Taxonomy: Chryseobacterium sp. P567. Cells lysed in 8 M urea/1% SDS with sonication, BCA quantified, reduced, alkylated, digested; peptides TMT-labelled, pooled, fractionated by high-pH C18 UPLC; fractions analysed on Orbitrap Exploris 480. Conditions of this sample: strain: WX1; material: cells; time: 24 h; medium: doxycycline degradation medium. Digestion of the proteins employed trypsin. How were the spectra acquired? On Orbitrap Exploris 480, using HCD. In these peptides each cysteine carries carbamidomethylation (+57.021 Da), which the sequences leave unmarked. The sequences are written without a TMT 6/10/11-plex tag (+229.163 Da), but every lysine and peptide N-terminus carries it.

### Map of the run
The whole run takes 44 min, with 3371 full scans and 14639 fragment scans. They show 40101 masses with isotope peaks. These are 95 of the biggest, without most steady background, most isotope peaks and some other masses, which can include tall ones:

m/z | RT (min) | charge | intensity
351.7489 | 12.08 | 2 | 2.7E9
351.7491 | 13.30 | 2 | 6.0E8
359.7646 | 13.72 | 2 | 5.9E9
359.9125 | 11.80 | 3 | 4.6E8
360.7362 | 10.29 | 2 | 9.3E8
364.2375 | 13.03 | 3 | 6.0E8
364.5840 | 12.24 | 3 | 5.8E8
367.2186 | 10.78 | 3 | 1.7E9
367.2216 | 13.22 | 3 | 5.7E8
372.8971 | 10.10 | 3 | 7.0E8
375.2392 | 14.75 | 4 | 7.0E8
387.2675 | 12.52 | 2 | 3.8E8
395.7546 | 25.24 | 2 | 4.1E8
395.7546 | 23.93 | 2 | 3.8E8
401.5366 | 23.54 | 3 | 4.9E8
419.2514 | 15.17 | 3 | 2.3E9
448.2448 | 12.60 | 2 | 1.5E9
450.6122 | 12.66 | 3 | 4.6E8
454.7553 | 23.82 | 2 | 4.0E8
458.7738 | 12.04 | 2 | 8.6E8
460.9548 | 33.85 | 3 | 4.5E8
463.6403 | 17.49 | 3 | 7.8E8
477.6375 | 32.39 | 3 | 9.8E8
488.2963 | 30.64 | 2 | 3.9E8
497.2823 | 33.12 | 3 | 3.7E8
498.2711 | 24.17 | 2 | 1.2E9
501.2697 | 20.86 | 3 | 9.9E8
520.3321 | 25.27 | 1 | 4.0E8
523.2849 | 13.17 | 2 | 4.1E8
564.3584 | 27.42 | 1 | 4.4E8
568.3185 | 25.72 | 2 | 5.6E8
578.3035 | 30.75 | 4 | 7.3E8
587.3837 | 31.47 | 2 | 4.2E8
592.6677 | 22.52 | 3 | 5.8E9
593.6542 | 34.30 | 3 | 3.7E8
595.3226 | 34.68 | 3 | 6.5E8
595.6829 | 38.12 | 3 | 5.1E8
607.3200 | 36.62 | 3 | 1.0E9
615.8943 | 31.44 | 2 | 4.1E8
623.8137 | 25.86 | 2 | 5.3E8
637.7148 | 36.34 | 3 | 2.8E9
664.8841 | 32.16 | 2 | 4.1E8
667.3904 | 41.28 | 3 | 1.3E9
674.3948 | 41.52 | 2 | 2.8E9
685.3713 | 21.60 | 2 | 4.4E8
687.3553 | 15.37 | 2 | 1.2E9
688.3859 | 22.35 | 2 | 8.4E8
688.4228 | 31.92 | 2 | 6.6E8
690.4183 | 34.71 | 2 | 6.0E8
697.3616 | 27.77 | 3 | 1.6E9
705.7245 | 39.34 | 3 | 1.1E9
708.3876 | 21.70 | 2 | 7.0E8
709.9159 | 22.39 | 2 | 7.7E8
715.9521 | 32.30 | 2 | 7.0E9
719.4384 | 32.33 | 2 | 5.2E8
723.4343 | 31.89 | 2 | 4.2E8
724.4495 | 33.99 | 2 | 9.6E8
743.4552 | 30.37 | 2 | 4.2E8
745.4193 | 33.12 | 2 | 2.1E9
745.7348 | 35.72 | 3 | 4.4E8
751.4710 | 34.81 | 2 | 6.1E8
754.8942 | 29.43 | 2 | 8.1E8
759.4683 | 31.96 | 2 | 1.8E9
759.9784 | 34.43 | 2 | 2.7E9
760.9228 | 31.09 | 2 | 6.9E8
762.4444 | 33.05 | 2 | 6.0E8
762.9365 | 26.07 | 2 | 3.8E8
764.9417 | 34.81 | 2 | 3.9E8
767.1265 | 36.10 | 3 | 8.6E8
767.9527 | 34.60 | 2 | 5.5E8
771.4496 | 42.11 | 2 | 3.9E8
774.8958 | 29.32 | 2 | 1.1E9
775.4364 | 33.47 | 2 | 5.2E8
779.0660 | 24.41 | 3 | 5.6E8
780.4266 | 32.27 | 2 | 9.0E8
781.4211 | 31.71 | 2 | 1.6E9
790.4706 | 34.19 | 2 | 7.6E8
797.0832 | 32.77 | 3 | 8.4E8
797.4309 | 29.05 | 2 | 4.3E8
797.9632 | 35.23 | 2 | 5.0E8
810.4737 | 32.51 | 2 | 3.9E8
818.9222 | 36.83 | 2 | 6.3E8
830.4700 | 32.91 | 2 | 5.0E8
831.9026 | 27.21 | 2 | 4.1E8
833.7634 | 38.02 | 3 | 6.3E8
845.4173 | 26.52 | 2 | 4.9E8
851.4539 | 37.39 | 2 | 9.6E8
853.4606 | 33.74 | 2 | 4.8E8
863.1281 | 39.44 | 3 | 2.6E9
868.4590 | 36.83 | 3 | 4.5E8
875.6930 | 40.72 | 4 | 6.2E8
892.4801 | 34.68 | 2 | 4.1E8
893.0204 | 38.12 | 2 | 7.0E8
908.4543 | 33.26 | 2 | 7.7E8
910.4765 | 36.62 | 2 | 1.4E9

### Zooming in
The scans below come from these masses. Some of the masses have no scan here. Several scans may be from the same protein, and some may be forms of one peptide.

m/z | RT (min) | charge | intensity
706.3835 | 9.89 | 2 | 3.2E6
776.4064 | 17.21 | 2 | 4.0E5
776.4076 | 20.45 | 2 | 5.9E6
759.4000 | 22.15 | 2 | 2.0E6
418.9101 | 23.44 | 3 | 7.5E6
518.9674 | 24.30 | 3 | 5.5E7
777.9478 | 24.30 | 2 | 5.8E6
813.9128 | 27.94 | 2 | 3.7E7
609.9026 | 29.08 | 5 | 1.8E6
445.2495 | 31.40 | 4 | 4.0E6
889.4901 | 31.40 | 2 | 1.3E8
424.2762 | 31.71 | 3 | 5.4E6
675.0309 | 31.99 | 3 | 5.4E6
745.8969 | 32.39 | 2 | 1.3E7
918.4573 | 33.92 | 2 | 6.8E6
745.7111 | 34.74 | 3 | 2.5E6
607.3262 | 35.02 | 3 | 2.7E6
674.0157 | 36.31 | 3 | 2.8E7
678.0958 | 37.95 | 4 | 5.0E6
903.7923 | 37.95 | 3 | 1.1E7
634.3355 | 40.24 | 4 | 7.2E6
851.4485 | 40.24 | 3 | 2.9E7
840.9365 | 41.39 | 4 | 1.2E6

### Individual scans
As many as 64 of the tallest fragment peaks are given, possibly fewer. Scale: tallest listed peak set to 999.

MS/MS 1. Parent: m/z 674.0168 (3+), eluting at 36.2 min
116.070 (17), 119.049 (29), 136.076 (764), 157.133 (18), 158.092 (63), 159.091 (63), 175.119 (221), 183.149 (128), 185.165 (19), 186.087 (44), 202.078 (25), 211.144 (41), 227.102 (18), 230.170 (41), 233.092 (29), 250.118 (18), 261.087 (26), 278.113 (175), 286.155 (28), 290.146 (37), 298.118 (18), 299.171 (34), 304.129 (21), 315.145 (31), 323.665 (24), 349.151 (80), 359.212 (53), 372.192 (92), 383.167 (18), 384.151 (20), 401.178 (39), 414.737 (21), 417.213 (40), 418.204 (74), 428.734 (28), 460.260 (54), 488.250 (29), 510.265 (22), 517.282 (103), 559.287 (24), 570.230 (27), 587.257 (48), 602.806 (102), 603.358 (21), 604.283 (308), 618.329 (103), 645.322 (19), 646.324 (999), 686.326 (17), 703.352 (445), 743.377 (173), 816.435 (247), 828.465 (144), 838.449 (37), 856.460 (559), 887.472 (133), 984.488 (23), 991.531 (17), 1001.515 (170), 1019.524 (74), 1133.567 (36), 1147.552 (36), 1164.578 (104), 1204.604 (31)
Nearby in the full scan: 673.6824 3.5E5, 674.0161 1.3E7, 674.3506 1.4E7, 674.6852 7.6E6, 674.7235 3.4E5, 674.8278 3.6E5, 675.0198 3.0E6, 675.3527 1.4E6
Fragment ions: 175.119 y1; 290.146 y2; 418.204 y3; 604.283 y4; 703.352 y5; 816.435 y6; 887.472 y7; 1001.515 y8; 1164.578 y9; 359.212 b1; 460.260 b2; 517.282 b3; 646.324 b4; 743.377 b5; 856.460 b6; 1019.524 b7; 1133.567 b8; 1204.604 b9; 158.092 y1-NH3; 401.178 y3-NH3; 587.257 y4-NH3; 686.326 y5-NH3; 984.488 y8-NH3; 1147.552 y9-NH3; 838.449 b6-H2O; 618.329 a4; 828.465 a6; 991.531 a7; 183.149 internal PI-CO; 186.087 internal NA; 211.144 internal PI; 227.102 internal EP; 250.118 internal YN-CO; 278.113 internal YN; 286.155 internal VW; 299.171 internal NAI; 315.145 internal WQ; 349.151 internal YNA; 488.250 internal PIYN; 559.287 internal PIYNA; 136.076 immonium Y; 159.091 immonium W; 230.170 cleaved tag
Putative peptide: ETGEPIYNAIVWQDR 99%

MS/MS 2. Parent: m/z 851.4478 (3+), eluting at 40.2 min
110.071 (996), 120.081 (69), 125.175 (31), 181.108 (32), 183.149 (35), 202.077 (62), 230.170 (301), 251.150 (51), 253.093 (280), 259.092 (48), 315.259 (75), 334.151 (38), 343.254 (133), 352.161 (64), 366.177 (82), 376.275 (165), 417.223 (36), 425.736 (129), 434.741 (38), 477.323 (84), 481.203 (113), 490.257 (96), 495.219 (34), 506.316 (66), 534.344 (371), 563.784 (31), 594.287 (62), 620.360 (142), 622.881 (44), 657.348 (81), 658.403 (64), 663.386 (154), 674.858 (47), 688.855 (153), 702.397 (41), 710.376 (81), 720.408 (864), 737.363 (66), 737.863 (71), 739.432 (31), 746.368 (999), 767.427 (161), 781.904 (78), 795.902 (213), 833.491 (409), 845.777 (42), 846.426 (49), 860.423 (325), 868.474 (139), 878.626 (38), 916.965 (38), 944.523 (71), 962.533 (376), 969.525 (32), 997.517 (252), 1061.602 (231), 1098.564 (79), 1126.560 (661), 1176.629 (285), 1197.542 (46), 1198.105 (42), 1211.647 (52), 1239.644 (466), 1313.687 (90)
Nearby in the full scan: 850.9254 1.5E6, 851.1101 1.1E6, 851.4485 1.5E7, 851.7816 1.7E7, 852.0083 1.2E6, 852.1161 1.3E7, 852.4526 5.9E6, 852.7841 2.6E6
Fragment ions: 376.275 y1; 477.323 y2; 534.344 y3; 663.386 y4; 720.408 y5; 833.491 y6; 962.533 y7; 1061.602 y8; 1176.629 y9; 1313.687 y10; 657.348 y10(2+); 343.254 b1; 506.316 b2; 620.360 b3; 767.427 b4; 868.474 b5; 997.517 b6; 1126.560 b7; 1239.644 b8; 688.855 b9(2+); 746.368 b10(2+); 795.902 b11(2+); 860.423 b12(2+); 916.965 b13(2+); 702.397 y5-H2O; 944.523 y7-H2O; 737.363 b10-H2O(2+); 315.259 a1; 739.432 a4; 969.525 a6; 1098.564 a7; 1211.647 a8; 845.777 prec-NH3(3+); 251.150 internal LH; 253.093 internal HD; 259.092 internal EE; 352.161 internal HDV; 366.177 internal LHD; 481.203 internal HDVE; 495.219 internal ELHD; 110.071 immonium H; 120.081 immonium F; 230.170 cleaved tag; 737.863 b10-H2O(2+) 13C
Putative peptide: IYNFTEELHDVEIGEGTK 99%

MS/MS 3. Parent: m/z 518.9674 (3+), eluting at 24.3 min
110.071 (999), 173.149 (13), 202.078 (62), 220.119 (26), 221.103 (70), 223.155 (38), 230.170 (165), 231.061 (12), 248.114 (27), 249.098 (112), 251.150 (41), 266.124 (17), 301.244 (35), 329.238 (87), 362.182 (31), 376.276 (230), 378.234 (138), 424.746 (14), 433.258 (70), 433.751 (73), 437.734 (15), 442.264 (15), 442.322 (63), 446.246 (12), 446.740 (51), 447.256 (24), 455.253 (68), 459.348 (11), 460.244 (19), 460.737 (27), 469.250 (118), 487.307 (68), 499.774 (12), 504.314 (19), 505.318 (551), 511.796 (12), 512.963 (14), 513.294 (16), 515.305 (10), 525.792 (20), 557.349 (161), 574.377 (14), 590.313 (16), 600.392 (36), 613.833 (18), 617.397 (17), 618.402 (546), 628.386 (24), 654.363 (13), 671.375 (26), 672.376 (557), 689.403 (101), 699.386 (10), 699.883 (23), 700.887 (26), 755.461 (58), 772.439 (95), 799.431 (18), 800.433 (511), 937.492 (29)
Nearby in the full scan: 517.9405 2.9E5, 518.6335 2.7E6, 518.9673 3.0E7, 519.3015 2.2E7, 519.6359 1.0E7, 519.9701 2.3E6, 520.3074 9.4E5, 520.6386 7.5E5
Fragment ions: 376.276 y1; 505.318 y2; 618.402 y3; 755.461 y4; 378.234 y4(2+); 442.264 y5(2+); 499.774 y6(2+); 613.833 y8(2+); 329.238 b1; 442.322 b2; 557.349 b3; 672.376 b4; 800.433 b5; 937.492 b6; 469.250 b6(2+); 525.792 b7(2+); 590.313 b8(2+); 487.307 y2-H2O; 600.392 y3-H2O; 433.258 y5-H2O(2+); 433.751 y5-NH3(2+); 654.363 b4-H2O; 460.244 b6-H2O(2+); 460.737 b6-NH3(2+); 301.244 a1; 772.439 a5; 512.963 prec-H2O(3+); 513.294 prec-NH3(3+); 223.155 internal HL-CO; 231.061 internal DD; 251.150 internal HL; 266.124 internal QH; 110.071 immonium H; 230.170 cleaved tag
Putative peptide: VLDDQHLEK 99%

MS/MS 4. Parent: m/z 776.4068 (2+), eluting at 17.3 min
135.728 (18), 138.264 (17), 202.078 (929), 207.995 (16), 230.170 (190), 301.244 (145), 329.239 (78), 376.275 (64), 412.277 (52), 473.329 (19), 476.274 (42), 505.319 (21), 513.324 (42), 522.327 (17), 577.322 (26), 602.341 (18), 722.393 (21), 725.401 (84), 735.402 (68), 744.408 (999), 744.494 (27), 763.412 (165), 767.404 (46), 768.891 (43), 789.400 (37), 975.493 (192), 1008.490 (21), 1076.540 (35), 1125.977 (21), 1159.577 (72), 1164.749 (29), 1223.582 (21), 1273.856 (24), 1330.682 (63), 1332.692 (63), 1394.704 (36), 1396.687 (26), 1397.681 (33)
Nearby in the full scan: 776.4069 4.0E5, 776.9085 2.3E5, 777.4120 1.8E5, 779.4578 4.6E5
Fragment ions: 376.275 y1; 505.319 y2; 763.412 y6; 975.493 y8; 1076.540 y9; 1223.582 y10; 329.239 b1; 476.274 b2; 577.322 b3; 789.400 b5; 1159.577 y10-CH4SO; 412.277 b2-CH4SO; 513.324 b3-CH4SO; 725.401 b5-CH4SO; 301.244 a1; 744.408 prec-CH4SO(2+); 767.404 prec-H2O(2+); 230.170 cleaved tag
Putative peptide: VM[Oxidation]TPDGGGSEK 99%

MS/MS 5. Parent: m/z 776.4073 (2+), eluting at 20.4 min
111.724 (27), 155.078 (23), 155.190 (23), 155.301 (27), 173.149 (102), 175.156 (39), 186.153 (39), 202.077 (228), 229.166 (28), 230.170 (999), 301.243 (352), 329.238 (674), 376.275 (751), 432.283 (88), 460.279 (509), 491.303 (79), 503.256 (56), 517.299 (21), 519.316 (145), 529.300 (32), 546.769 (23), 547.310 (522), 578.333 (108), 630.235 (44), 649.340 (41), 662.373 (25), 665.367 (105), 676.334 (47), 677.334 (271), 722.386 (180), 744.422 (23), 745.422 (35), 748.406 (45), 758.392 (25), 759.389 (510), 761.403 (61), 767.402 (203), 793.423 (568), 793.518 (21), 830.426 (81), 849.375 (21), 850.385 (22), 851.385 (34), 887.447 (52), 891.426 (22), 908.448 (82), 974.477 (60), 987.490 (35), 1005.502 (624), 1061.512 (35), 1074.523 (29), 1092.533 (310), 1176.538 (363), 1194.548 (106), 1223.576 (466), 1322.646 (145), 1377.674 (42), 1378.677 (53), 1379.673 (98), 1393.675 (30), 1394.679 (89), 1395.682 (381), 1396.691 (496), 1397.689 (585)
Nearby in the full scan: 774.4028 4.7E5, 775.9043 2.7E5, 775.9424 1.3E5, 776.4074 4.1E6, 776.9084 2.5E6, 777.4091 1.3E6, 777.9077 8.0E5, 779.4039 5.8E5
Fragment ions: 376.275 y1; 491.303 y2; 578.333 y3; 665.367 y4; 722.386 y5; 793.423 y6; 908.448 y7; 1005.502 y8; 503.256 y8(2+); 1092.533 y9; 546.769 y9(2+); 1223.576 y10; 329.238 b1; 460.279 b2; 547.310 b3; 759.389 b5; 830.426 b6; 887.447 b7; 974.477 b8; 1061.512 b9; 1176.538 b10; 891.426 y7-NH3; 987.490 y8-H2O; 1074.523 y9-H2O; 529.300 b3-H2O; 301.243 a1; 432.283 a2; 519.316 a3; 767.402 prec-H2O(2+); 230.170 cleaved tag
Putative peptide: VMSPDAGSSDK 99%

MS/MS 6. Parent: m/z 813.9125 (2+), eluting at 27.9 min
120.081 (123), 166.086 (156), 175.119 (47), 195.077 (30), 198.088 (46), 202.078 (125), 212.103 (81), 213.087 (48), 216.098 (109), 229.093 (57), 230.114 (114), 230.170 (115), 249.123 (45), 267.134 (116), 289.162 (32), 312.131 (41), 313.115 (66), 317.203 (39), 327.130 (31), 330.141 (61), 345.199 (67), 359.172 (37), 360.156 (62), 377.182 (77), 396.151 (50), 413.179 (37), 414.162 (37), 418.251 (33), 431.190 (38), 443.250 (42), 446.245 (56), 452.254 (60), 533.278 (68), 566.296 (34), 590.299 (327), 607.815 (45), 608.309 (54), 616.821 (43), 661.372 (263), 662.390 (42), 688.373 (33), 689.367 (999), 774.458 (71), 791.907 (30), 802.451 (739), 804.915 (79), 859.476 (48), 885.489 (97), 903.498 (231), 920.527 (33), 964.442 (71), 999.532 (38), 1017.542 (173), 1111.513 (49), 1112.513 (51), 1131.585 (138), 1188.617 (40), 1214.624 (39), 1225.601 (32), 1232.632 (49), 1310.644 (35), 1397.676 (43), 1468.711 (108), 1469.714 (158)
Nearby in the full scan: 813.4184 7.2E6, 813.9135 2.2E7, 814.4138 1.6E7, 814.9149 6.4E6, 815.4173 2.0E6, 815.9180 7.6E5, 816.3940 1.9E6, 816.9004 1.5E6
Fragment ions: nothing assigned
Putative peptide: no confident match

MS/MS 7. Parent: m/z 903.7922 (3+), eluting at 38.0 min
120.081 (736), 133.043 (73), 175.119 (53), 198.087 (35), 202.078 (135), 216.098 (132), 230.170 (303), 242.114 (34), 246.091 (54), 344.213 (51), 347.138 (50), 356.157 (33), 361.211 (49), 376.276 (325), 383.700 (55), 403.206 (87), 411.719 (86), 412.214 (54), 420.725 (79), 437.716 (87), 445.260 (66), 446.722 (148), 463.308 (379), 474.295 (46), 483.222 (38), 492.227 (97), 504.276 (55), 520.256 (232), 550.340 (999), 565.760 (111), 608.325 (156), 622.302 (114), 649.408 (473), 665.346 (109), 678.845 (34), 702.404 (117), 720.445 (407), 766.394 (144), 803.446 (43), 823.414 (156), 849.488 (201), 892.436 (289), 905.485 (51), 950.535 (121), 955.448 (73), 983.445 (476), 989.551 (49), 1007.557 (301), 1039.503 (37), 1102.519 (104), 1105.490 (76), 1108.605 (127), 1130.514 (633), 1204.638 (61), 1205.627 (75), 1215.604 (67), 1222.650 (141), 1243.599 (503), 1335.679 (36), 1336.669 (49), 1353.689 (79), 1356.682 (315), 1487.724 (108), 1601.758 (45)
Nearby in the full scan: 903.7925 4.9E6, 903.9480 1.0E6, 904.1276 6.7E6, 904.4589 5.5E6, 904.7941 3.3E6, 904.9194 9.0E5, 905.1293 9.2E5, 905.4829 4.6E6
Fragment ions: 376.276 y1; 463.308 y2; 550.340 y3; 649.408 y4; 720.445 y5; 849.488 y6; 950.535 y7; 1007.557 y8; 1108.605 y9; 1222.650 y10; 1353.689 y11; 344.213 b1; 445.260 b2; 608.325 b3; 665.346 b4; 766.394 b5; 823.414 b6; 983.445 b7; 1130.514 b8; 1243.599 b9; 1356.682 b10; 1487.724 b11; 1601.758 b12; 989.551 y8-H2O; 1204.638 y10-H2O; 1205.627 y10-NH3; 1335.679 y11-H2O; 1336.669 y11-NH3; 955.448 a7; 1102.519 a8; 1215.604 a9; 198.087 internal NT-H2O; 216.098 internal NT; 246.091 internal MN; 347.138 internal MNT; 120.081 immonium F; 133.043 immonium C(cam); 230.170 cleaved tag
Putative peptide: NTYGTGCFLLMNTGTEAVSSK 99%

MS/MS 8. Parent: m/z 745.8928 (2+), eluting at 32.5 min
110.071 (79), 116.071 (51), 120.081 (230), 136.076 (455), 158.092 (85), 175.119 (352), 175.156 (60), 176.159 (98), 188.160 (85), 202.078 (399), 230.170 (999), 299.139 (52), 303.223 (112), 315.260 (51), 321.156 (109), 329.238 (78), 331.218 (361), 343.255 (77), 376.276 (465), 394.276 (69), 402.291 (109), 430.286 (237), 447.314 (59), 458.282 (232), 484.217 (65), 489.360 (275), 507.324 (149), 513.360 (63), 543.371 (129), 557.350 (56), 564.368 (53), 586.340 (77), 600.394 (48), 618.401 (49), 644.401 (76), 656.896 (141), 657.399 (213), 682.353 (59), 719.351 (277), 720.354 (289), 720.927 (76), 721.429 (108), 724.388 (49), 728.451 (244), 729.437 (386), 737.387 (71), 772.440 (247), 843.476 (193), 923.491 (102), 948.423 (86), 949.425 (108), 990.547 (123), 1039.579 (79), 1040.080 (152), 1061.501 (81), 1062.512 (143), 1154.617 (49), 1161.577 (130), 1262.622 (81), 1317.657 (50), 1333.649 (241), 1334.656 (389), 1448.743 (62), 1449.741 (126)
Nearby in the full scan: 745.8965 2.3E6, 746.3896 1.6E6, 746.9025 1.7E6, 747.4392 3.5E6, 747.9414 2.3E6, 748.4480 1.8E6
Fragment ions: 175.119 y1; 719.351 y5; 948.423 y8; 1061.501 y9; 331.218 b1; 430.286 b2; 543.371 b3; 600.394 b4; 772.440 b6; 843.476 b7; 990.547 b8; 158.092 y1-NH3; 321.156 y2-NH3; 484.217 y3-NH3; 303.223 a1; 402.291 a2; 737.387 prec-NH3(2+); 120.081 immonium F; 136.076 immonium Y; 230.170 cleaved tag
Putative peptide: TVLGGDAFYYR 99%

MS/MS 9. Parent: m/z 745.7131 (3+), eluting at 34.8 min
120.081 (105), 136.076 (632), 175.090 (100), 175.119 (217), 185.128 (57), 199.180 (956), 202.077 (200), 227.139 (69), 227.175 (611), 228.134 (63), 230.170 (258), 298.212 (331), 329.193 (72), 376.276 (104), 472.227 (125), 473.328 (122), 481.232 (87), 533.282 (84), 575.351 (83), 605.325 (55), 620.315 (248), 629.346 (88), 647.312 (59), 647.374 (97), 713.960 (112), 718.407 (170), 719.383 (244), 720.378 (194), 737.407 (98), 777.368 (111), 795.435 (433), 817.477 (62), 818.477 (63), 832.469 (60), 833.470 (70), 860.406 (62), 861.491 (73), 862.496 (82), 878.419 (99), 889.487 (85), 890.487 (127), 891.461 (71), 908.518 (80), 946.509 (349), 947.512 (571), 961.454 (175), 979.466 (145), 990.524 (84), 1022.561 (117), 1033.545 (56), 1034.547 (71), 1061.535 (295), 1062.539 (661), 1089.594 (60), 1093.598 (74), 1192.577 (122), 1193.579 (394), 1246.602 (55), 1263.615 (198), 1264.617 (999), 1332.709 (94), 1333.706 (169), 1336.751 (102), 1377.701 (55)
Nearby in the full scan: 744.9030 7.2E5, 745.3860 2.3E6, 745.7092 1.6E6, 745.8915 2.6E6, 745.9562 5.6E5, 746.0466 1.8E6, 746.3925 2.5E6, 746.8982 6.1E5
Fragment ions: 175.119 y1; 575.351 y5; 795.435 y7; 908.518 y8; 1022.561 y9; 1093.598 y10; 605.325 b3; 777.368 b5; 878.419 b6; 979.466 b7; 620.315 y11-NH3(2+); 860.406 b6-H2O; 961.454 b7-H2O; 120.081 immonium F; 136.076 immonium Y; 230.170 cleaved tag
Putative peptide: FNNDGTTYANIGYSTVLR 99%

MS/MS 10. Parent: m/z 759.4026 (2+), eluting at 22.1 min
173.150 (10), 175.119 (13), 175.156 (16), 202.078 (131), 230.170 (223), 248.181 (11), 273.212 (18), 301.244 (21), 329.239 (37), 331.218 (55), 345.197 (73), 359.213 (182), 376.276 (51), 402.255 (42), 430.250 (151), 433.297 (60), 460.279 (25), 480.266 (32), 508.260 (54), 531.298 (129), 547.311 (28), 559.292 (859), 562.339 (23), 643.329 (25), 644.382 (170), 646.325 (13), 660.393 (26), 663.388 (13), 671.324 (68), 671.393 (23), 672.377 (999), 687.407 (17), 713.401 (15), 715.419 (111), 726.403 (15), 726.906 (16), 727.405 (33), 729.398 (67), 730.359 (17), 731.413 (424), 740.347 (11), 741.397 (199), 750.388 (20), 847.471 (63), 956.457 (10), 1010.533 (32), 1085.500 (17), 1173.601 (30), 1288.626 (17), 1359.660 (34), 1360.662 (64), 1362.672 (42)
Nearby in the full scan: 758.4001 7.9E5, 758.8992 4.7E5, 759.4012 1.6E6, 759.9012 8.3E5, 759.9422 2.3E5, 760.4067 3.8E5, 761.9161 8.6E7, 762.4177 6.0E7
Fragment ions: 376.276 y1; 433.297 y2; 562.339 y3; 663.388 y4; 847.471 y6; 1010.533 y7; 1173.601 y8; 345.197 b1; 508.260 b2; 671.324 b3; 956.457 b6; 1085.500 b7; 740.347 b4-H2O; 480.266 a2; 643.329 a3; 750.388 prec-H2O(2+); 230.170 cleaved tag
Putative peptide: DYYSPTEGK 90%

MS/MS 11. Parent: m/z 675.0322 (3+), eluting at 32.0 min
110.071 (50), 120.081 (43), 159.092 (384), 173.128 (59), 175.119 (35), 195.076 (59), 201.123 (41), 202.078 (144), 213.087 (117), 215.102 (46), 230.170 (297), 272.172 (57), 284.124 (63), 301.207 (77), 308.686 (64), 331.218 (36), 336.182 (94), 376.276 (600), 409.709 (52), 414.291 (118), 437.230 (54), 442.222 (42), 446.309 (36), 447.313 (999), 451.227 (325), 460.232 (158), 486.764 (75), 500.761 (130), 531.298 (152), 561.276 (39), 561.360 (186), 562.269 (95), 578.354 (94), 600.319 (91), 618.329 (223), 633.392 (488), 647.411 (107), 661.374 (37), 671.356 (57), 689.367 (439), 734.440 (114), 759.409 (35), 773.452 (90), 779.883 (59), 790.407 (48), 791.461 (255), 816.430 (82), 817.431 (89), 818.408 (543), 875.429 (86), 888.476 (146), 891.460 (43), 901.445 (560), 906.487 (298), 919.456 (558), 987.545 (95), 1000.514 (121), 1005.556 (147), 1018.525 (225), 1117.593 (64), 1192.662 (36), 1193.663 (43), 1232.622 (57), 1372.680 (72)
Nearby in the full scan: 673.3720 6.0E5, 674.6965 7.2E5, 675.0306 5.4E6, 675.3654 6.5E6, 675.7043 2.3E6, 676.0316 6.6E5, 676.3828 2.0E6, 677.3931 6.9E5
Fragment ions: 376.276 y1; 447.313 y2; 633.392 y3; 734.440 y4; 791.461 y5; 906.487 y6; 1005.556 y7; 331.218 b1; 531.298 b3; 618.329 b4; 689.367 b5; 818.408 b6; 919.456 b7; 1018.525 b8; 1117.593 b9; 1232.622 b10; 308.686 y3-NH3(2+); 773.452 y5-H2O; 888.476 y6-H2O; 987.545 y7-H2O; 600.319 b4-H2O; 671.356 b5-H2O; 901.445 b7-H2O; 1000.514 b8-H2O; 1372.680 b12-H2O; 661.374 a5; 891.460 a7; 173.128 internal TV-CO; 201.123 internal TV; 215.102 internal VN[Deamidated]; 159.092 immonium W; 230.170 cleaved tag
Putative peptide: TAESAETVVN[Deamidated]GTWAK 99%

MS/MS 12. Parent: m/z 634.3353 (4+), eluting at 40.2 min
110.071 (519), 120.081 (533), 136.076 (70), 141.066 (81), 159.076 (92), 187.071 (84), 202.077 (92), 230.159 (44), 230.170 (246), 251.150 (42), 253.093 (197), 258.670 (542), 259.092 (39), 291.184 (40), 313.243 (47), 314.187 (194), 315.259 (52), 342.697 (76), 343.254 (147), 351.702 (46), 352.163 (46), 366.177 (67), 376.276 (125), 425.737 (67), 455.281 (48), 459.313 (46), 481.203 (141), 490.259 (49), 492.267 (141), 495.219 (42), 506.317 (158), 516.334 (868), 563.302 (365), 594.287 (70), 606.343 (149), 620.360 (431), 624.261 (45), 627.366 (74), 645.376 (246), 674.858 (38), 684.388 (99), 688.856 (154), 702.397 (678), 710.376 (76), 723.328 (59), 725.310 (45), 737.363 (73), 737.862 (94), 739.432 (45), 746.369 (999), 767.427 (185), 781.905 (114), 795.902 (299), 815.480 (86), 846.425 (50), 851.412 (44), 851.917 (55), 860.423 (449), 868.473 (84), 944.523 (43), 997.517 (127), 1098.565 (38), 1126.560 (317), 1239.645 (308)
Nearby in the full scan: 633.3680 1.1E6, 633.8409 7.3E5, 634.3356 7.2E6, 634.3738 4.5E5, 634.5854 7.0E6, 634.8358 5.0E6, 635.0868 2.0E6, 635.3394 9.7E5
Compared with scan 2, the neutral mass is about 18.01 Da lighter. Shared peaks include scan 2's b6, b7, b8, b9(2+), b10(2+), b11(2+), b12(2+) and y1. Moved by the same mass: scan 2's y2 to 459.313, y3 to 516.334, y4 to 645.376, y5 to 702.397, y6 to 815.480.
Fragment ions: 376.276 y1; 459.313 y2; 230.159 y2(2+); 516.334 y3; 258.670 y3(2+); 645.376 y4; 702.397 y5; 351.702 y5(2+); 815.480 y6; 944.523 y7; 343.254 b1; 506.317 b2; 620.360 b3; 767.427 b4; 868.473 b5; 997.517 b6; 1126.560 b7; 1239.645 b8; 688.856 b9(2+); 746.369 b10(2+); 795.902 b11(2+); 860.423 b12(2+); 627.366 y4-H2O; 314.187 y4-H2O(2+); 684.388 y5-H2O; 342.697 y5-H2O(2+); 737.363 b10-H2O(2+); 737.862 b10-NH3(2+); 851.412 b12-H2O(2+); 851.917 b12-NH3(2+); 315.259 a1; 739.432 a4; 1098.565 a7; 141.066 internal GT[Dehydrated]; 159.076 internal GE-CO; 187.071 internal GE; 251.150 internal LH; 253.093 internal HD; 259.092 internal EE; 352.163 internal HDV; 366.177 internal LHD; 481.203 internal HDVE; 495.219 internal ELHD; 110.071 immonium H; 120.081 immonium F; 136.076 immonium Y; 230.170 cleaved tag
Putative peptide: IYNFTEELHDVEIGEGT[Dehydrated]K 90%

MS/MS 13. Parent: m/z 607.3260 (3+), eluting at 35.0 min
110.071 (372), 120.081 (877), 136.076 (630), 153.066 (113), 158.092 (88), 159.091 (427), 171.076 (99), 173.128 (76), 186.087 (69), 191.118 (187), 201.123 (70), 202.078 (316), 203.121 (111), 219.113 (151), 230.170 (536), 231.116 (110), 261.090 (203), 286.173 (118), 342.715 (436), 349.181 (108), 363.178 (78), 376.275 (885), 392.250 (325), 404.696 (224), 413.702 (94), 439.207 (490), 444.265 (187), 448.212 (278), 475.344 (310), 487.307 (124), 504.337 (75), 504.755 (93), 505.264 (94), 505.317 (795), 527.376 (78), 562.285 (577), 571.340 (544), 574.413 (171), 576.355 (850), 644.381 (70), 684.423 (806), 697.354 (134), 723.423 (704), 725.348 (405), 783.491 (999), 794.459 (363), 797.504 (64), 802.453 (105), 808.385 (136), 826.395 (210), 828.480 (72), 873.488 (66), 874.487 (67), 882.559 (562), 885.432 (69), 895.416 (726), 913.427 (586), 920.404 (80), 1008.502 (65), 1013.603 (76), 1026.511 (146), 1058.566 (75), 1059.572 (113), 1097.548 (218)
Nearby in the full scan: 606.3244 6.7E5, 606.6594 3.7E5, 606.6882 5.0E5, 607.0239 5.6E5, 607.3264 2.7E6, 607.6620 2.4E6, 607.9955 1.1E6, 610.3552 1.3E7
Fragment ions: 376.275 y1; 505.317 y2; 576.355 y3; 723.423 y4; 794.459 y5; 505.264 b3; 562.285 b4; 725.348 b5; 826.395 b6; 913.427 b7; 1026.511 b8; 1097.548 b9; 487.307 y2-H2O; 808.385 b6-H2O; 895.416 b7-H2O; 1008.502 b8-H2O; 697.354 a5; 885.432 a7; 173.128 internal SL-CO; 191.118 internal AF-CO; 201.123 internal SL; 219.113 internal AF; 120.081 immonium F; 136.076 immonium Y; 230.170 cleaved tag
Putative peptide: SMGGYTSLAFAEK 99%

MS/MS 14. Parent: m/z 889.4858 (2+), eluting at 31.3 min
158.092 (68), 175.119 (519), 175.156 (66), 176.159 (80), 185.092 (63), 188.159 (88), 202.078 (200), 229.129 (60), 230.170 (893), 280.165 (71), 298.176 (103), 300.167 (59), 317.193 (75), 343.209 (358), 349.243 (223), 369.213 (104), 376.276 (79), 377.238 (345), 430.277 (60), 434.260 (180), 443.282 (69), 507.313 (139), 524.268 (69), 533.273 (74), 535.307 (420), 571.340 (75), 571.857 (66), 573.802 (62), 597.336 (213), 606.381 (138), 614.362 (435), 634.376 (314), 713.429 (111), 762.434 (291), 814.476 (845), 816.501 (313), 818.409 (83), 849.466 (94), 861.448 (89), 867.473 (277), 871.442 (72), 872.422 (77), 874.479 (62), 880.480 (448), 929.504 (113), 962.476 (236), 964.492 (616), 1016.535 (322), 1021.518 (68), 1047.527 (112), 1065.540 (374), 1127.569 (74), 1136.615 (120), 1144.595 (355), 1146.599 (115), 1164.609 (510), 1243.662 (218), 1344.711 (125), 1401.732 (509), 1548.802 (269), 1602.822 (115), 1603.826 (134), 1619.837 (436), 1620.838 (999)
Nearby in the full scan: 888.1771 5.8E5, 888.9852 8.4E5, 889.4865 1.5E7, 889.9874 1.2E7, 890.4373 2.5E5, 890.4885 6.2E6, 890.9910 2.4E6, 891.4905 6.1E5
Fragment ions: 175.119 y1; 317.193 y3; 430.277 y4; 614.362 y6; 713.429 y7; 814.476 y8; 929.504 y9; 1016.535 y10; 1144.595 y11; 1243.662 y12; 1344.711 y13; 1401.732 y14; 377.238 b1; 434.260 b2; 535.307 b3; 634.376 b4; 762.434 b5; 849.466 b6; 964.492 b7; 1065.540 b8; 1164.609 b9; 158.092 y1-NH3; 229.129 y2-NH3; 300.167 y3-NH3; 597.336 y6-NH3; 1127.569 y11-NH3; 1047.527 b8-H2O; 1146.599 b9-H2O; 349.243 a1; 507.313 a3; 606.381 a4; 1136.615 a9; 880.480 prec-H2O(2+); 185.092 internal PS; 280.165 internal TVP-H2O; 298.176 internal TVP; 369.213 internal PSLA; 230.170 cleaved tag
Putative peptide: FGTVQSDTVPSLAAR 99%

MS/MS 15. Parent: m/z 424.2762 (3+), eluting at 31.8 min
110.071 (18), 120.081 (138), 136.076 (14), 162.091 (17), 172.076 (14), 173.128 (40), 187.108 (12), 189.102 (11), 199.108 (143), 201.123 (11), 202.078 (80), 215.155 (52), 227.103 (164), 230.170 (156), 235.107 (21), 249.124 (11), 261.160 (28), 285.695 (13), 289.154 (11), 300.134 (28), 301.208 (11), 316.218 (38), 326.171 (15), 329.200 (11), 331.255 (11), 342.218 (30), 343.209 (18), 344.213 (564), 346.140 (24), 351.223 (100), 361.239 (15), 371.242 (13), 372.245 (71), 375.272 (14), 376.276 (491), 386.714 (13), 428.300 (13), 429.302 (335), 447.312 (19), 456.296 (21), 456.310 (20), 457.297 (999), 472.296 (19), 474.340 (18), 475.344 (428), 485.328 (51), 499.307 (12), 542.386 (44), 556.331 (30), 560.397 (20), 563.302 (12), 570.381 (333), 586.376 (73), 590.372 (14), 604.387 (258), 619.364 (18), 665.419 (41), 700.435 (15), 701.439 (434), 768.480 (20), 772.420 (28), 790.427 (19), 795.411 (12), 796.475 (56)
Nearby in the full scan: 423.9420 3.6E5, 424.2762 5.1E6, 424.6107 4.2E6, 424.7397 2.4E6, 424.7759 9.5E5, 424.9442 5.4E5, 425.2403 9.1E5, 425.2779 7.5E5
Fragment ions: 376.276 y1; 475.344 y2; 604.387 y3; 701.439 y4; 351.223 y4(2+); 344.213 b1; 457.297 b2; 570.381 b3; 796.475 b5; 586.376 y3-H2O; 342.218 y4-H2O(2+); 316.218 a1; 429.302 a2; 542.386 a3; 768.480 a5; 199.108 internal PE-CO; 227.103 internal PE; 326.171 internal PEV; 230.170 cleaved tag
Putative peptide: NILPEVK 90%

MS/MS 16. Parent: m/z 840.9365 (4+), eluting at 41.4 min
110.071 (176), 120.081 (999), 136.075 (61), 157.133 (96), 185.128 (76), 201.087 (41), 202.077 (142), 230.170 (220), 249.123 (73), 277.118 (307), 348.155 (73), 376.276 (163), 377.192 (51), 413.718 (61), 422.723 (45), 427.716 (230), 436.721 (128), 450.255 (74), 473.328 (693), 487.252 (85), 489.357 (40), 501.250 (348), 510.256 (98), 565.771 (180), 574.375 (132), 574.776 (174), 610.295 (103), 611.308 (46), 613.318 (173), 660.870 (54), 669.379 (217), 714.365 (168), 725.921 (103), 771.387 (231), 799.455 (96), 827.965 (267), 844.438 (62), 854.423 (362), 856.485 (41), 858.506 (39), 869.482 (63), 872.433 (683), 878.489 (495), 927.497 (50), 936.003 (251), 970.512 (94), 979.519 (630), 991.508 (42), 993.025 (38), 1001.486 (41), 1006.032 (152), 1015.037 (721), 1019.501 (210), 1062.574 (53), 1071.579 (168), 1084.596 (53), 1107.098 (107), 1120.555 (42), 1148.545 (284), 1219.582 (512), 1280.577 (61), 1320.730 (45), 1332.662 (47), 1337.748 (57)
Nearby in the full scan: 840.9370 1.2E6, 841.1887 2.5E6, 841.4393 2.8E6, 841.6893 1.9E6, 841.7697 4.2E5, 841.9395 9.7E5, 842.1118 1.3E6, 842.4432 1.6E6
Fragment ions: 376.276 y1; 473.328 y2; 574.375 y3; 858.506 y5; 1084.596 y7; 1337.748 y9; 669.379 y9(2+); 725.921 y10(2+); 799.455 y11(2+); 827.965 y12(2+); 878.489 y13(2+); 936.003 y14(2+); 979.519 y15(2+); 1015.037 y16(2+); 1071.579 y17(2+); 1107.098 y18(2+); 450.255 b2; 613.318 b3; 714.365 b4; 771.387 b5; 872.433 b6; 1019.501 b7; 1148.545 b8; 1219.582 b9; 1332.662 b10; 970.512 y6-NH3; 1320.730 y9-NH3; 660.870 y9-NH3(2+); 869.482 y13-H2O(2+); 927.497 y14-NH3(2+); 1006.032 y16-H2O(2+); 1062.574 y17-H2O(2+); 854.423 b6-H2O; 1001.486 b7-H2O; 844.438 a6; 991.508 a7; 1120.555 a8; 157.133 internal AI-CO; 185.128 internal AI; 201.087 internal EA; 249.123 internal TF; 277.118 internal FE; 348.155 internal FEA; 110.071 immonium H; 120.081 immonium F; 136.075 immonium Y; 230.170 cleaved tag
Putative peptide: GYYTGTFEAIASDTGFIPRPEFHTPK 99%

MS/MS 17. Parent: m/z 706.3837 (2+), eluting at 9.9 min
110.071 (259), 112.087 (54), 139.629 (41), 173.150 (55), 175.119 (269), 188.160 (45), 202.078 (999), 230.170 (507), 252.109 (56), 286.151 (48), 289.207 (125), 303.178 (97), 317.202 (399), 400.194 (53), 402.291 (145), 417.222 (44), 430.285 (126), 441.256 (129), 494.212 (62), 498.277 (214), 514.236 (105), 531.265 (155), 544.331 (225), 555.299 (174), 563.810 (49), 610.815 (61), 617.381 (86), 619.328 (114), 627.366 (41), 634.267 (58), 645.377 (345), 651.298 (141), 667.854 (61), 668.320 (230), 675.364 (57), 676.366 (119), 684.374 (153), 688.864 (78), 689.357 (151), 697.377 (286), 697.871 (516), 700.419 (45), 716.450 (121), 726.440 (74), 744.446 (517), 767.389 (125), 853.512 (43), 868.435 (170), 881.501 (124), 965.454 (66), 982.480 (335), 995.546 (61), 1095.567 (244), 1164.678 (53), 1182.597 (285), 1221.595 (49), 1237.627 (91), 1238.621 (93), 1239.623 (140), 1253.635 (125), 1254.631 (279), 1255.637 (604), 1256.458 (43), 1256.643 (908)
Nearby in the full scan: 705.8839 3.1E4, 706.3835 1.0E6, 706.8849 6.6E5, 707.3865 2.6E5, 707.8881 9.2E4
Fragment ions: 175.119 y1; 303.178 y2; 417.222 y3; 531.265 y4; 668.320 y5; 767.389 y6; 868.435 y7; 982.480 y8; 1095.567 y9; 317.202 b1; 430.285 b2; 544.331 b3; 645.377 b4; 744.446 b5; 881.501 b6; 441.256 b6(2+); 995.546 b7; 498.277 b7(2+); 555.299 b8(2+); 619.328 b9(2+); 286.151 y2-NH3; 400.194 y3-NH3; 514.236 y4-NH3; 651.298 y5-NH3; 965.454 y8-NH3; 627.366 b4-H2O; 726.440 b5-H2O; 610.815 b9-NH3(2+); 289.207 a1; 402.291 a2; 617.381 a4; 716.450 a5; 853.512 a6; 697.377 prec-H2O(2+); 697.871 prec-NH3(2+); 252.109 internal HN; 494.212 internal HNNQ; 110.071 immonium H; 112.087 immonium R-NH3; 230.170 cleaved tag
Putative peptide: SINTVHNNQR 99%

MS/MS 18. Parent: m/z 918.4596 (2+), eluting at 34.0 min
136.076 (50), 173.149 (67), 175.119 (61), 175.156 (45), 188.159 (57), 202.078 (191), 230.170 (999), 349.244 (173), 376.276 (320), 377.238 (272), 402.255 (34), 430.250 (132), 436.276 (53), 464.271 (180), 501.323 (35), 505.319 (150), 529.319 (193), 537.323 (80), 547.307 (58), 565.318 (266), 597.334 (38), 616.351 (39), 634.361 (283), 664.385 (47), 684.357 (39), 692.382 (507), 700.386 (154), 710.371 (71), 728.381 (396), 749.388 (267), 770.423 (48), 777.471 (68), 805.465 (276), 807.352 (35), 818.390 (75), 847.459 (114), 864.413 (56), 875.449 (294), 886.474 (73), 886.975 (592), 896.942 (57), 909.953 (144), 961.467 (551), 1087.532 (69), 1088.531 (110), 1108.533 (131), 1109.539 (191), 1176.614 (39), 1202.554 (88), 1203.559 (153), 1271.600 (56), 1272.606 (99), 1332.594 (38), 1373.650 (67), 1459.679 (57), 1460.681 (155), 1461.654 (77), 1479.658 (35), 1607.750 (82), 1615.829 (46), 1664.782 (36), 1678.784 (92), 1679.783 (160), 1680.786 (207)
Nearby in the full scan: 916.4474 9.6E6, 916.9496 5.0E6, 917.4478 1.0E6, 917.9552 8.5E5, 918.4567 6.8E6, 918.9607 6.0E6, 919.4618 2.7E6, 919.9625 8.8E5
Fragment ions: 376.276 y1; 505.319 y2; 634.361 y3; 749.388 y4; 864.413 y5; 961.467 y6; 1108.533 y7; 1271.600 y8; 1459.679 y10; 377.238 b1; 464.271 b2; 565.318 b3; 728.381 b4; 875.449 b5; 1087.532 b7; 1202.554 b8; 616.351 y3-H2O; 547.307 b3-H2O; 710.371 b4-H2O; 349.244 a1; 436.276 a2; 537.323 a3; 700.386 a4; 847.459 a5; 909.953 prec-NH3(2+); 136.076 immonium Y; 230.170 cleaved tag
Putative peptide: FSTYFPDDEEK 99%

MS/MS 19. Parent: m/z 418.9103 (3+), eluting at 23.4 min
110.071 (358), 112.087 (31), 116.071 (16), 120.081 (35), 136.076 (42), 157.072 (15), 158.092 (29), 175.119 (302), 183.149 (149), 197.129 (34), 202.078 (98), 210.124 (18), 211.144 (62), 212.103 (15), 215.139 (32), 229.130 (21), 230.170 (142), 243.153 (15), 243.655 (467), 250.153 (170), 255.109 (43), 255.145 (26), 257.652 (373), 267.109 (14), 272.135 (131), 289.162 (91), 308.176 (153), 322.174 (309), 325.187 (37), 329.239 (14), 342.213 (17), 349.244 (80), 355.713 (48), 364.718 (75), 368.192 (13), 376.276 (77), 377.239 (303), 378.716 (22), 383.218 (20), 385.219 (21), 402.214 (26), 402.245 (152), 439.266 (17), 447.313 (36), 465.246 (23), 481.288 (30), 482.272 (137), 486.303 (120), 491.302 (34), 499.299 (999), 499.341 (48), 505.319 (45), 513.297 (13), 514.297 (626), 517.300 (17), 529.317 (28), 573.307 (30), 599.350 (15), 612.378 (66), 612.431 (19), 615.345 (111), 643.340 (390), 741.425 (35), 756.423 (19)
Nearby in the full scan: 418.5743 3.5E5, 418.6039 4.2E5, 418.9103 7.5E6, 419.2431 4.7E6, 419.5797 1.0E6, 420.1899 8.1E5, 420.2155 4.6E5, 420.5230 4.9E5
Fragment ions: 175.119 y1; 289.162 y2; 402.245 y3; 499.299 y4; 250.153 y4(2+); 612.378 y5; 741.425 y6; 377.239 b1; 514.297 b2; 257.652 b2(2+); 643.340 b3; 322.174 b3(2+); 756.423 b4; 378.716 b4(2+); 158.092 y1-NH3; 272.135 y2-NH3; 385.219 y3-NH3; 481.288 y4-H2O; 482.272 y4-NH3; 349.244 a1; 486.303 a2; 615.345 a3; 183.149 internal IP-CO; 211.144 internal IP; 267.109 internal HE; 325.187 internal PIN; 110.071 immonium H; 112.087 immonium R-NH3; 120.081 immonium F; 230.170 cleaved tag
Putative peptide: FHEIPINR 99%

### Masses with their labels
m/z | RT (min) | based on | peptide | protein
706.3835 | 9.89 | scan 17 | SINTVHNNQR | Catalase (A0A411DMR4)
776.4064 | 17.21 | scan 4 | VM[Oxidation]TPDGGGSEK | Vgr family protein (A0A411DSY7)
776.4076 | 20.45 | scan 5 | VMSPDAGSSDK | a variant or close relative of Vgr family protein (A0A411DSY7)
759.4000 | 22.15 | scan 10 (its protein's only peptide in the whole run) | DYYSPTEGK | Polysaccharide deacetylase (A0A0N1KRF7) (rests on one peptide)
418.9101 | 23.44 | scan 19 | FHEIPINR | Catalase (A0A411DMR4)
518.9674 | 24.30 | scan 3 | VLDDQHLEK | Alpha/beta hydrolase (A0A411DHZ7)
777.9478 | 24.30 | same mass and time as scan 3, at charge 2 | VLDDQHLEK | Alpha/beta hydrolase (A0A411DHZ7)
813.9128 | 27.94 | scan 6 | unassigned | -
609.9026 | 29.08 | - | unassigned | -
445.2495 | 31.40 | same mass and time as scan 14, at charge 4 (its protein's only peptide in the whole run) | FGTVQSDTVPSLAAR | Ketoacyl-ACP synthase III (A0A411DTK9) (rests on one peptide)
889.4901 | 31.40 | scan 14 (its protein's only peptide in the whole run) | FGTVQSDTVPSLAAR | Ketoacyl-ACP synthase III (A0A411DTK9) (rests on one peptide)
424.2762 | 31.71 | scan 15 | NILPEVK | glpK
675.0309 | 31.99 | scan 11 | TAESAETVVN[Deamidated]GTWAK | RagB/SusD family nutrient uptake outer membrane protein (A0A411DR05)
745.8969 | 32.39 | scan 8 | TVLGGDAFYYR | UDP-3-O-[3-hydroxymyristoyl] glucosamine N-acyltransferase (A0A1N7QNZ7)
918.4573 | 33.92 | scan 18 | FSTYFPDDEEK | Alpha/beta hydrolase (A0A411DHZ7)
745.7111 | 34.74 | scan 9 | FNNDGTTYANIGYSTVLR | RagB/SusD family nutrient uptake outer membrane protein (A0A411DR05)
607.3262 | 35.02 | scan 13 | SMGGYTSLAFAEK | Alpha/beta hydrolase (A0A411DHZ7)
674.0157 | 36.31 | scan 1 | ETGEPIYNAIVWQDR | glpK
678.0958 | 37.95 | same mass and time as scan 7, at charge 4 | NTYGTGCFLLMNTGTEAVSSK | glpK
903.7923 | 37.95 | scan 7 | NTYGTGCFLLMNTGTEAVSSK | glpK
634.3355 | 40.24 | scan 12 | IYNFTEELHDVEIGEGT[Dehydrated]K | UDP-3-O-[3-hydroxymyristoyl] glucosamine N-acyltransferase (A0A1N7QNZ7)
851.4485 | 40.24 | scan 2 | IYNFTEELHDVEIGEGTK | UDP-3-O-[3-hydroxymyristoyl] glucosamine N-acyltransferase (A0A1N7QNZ7)
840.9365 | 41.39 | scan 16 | GYYTGTFEAIASDTGFIPRPEFHTPK | Vgr family protein (A0A411DSY7)

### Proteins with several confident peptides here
- Scans 1, 7 and 15: 3 peptides of Glycerol kinase (glpK, A0A411DNH5, Chryseobacterium indologenes). These scans cover residues 92-106, 212-218 and 262-282 of its 498 residues.
- Scans 2, 8 and 12: 2 peptides of UDP-3-O-[3-hydroxymyristoyl] glucosamine N-acyltransferase (SAMN05421785_11453, A0A1N7QNZ7, Chryseobacterium gambrini). These scans cover residues 96-113 and 154-164 of its 300 residues.
- Scans 3, 13 and 18: 3 peptides of Alpha/beta hydrolase (EU348_01825, A0A411DHZ7, Chryseobacterium indologenes). These scans cover residues 70-78, 85-97 and 109-119 of its 260 residues.
- Scans 4, 5 and 16: 3 peptides of Vgr family protein (EU348_20590, A0A411DSY7, Chryseobacterium indologenes) or of its close relatives.
- Scans 9 and 11: 2 peptides of RagB/SusD family nutrient uptake outer membrane protein (EU348_17180, A0A411DR05, Chryseobacterium indologenes). These scans cover residues 40-72 of its 497 residues.
- Scans 17 and 19: 2 peptides of Catalase (EU348_10760, A0A411DMR4, Chryseobacterium indologenes). These scans cover residues 375-392 of its 712 residues.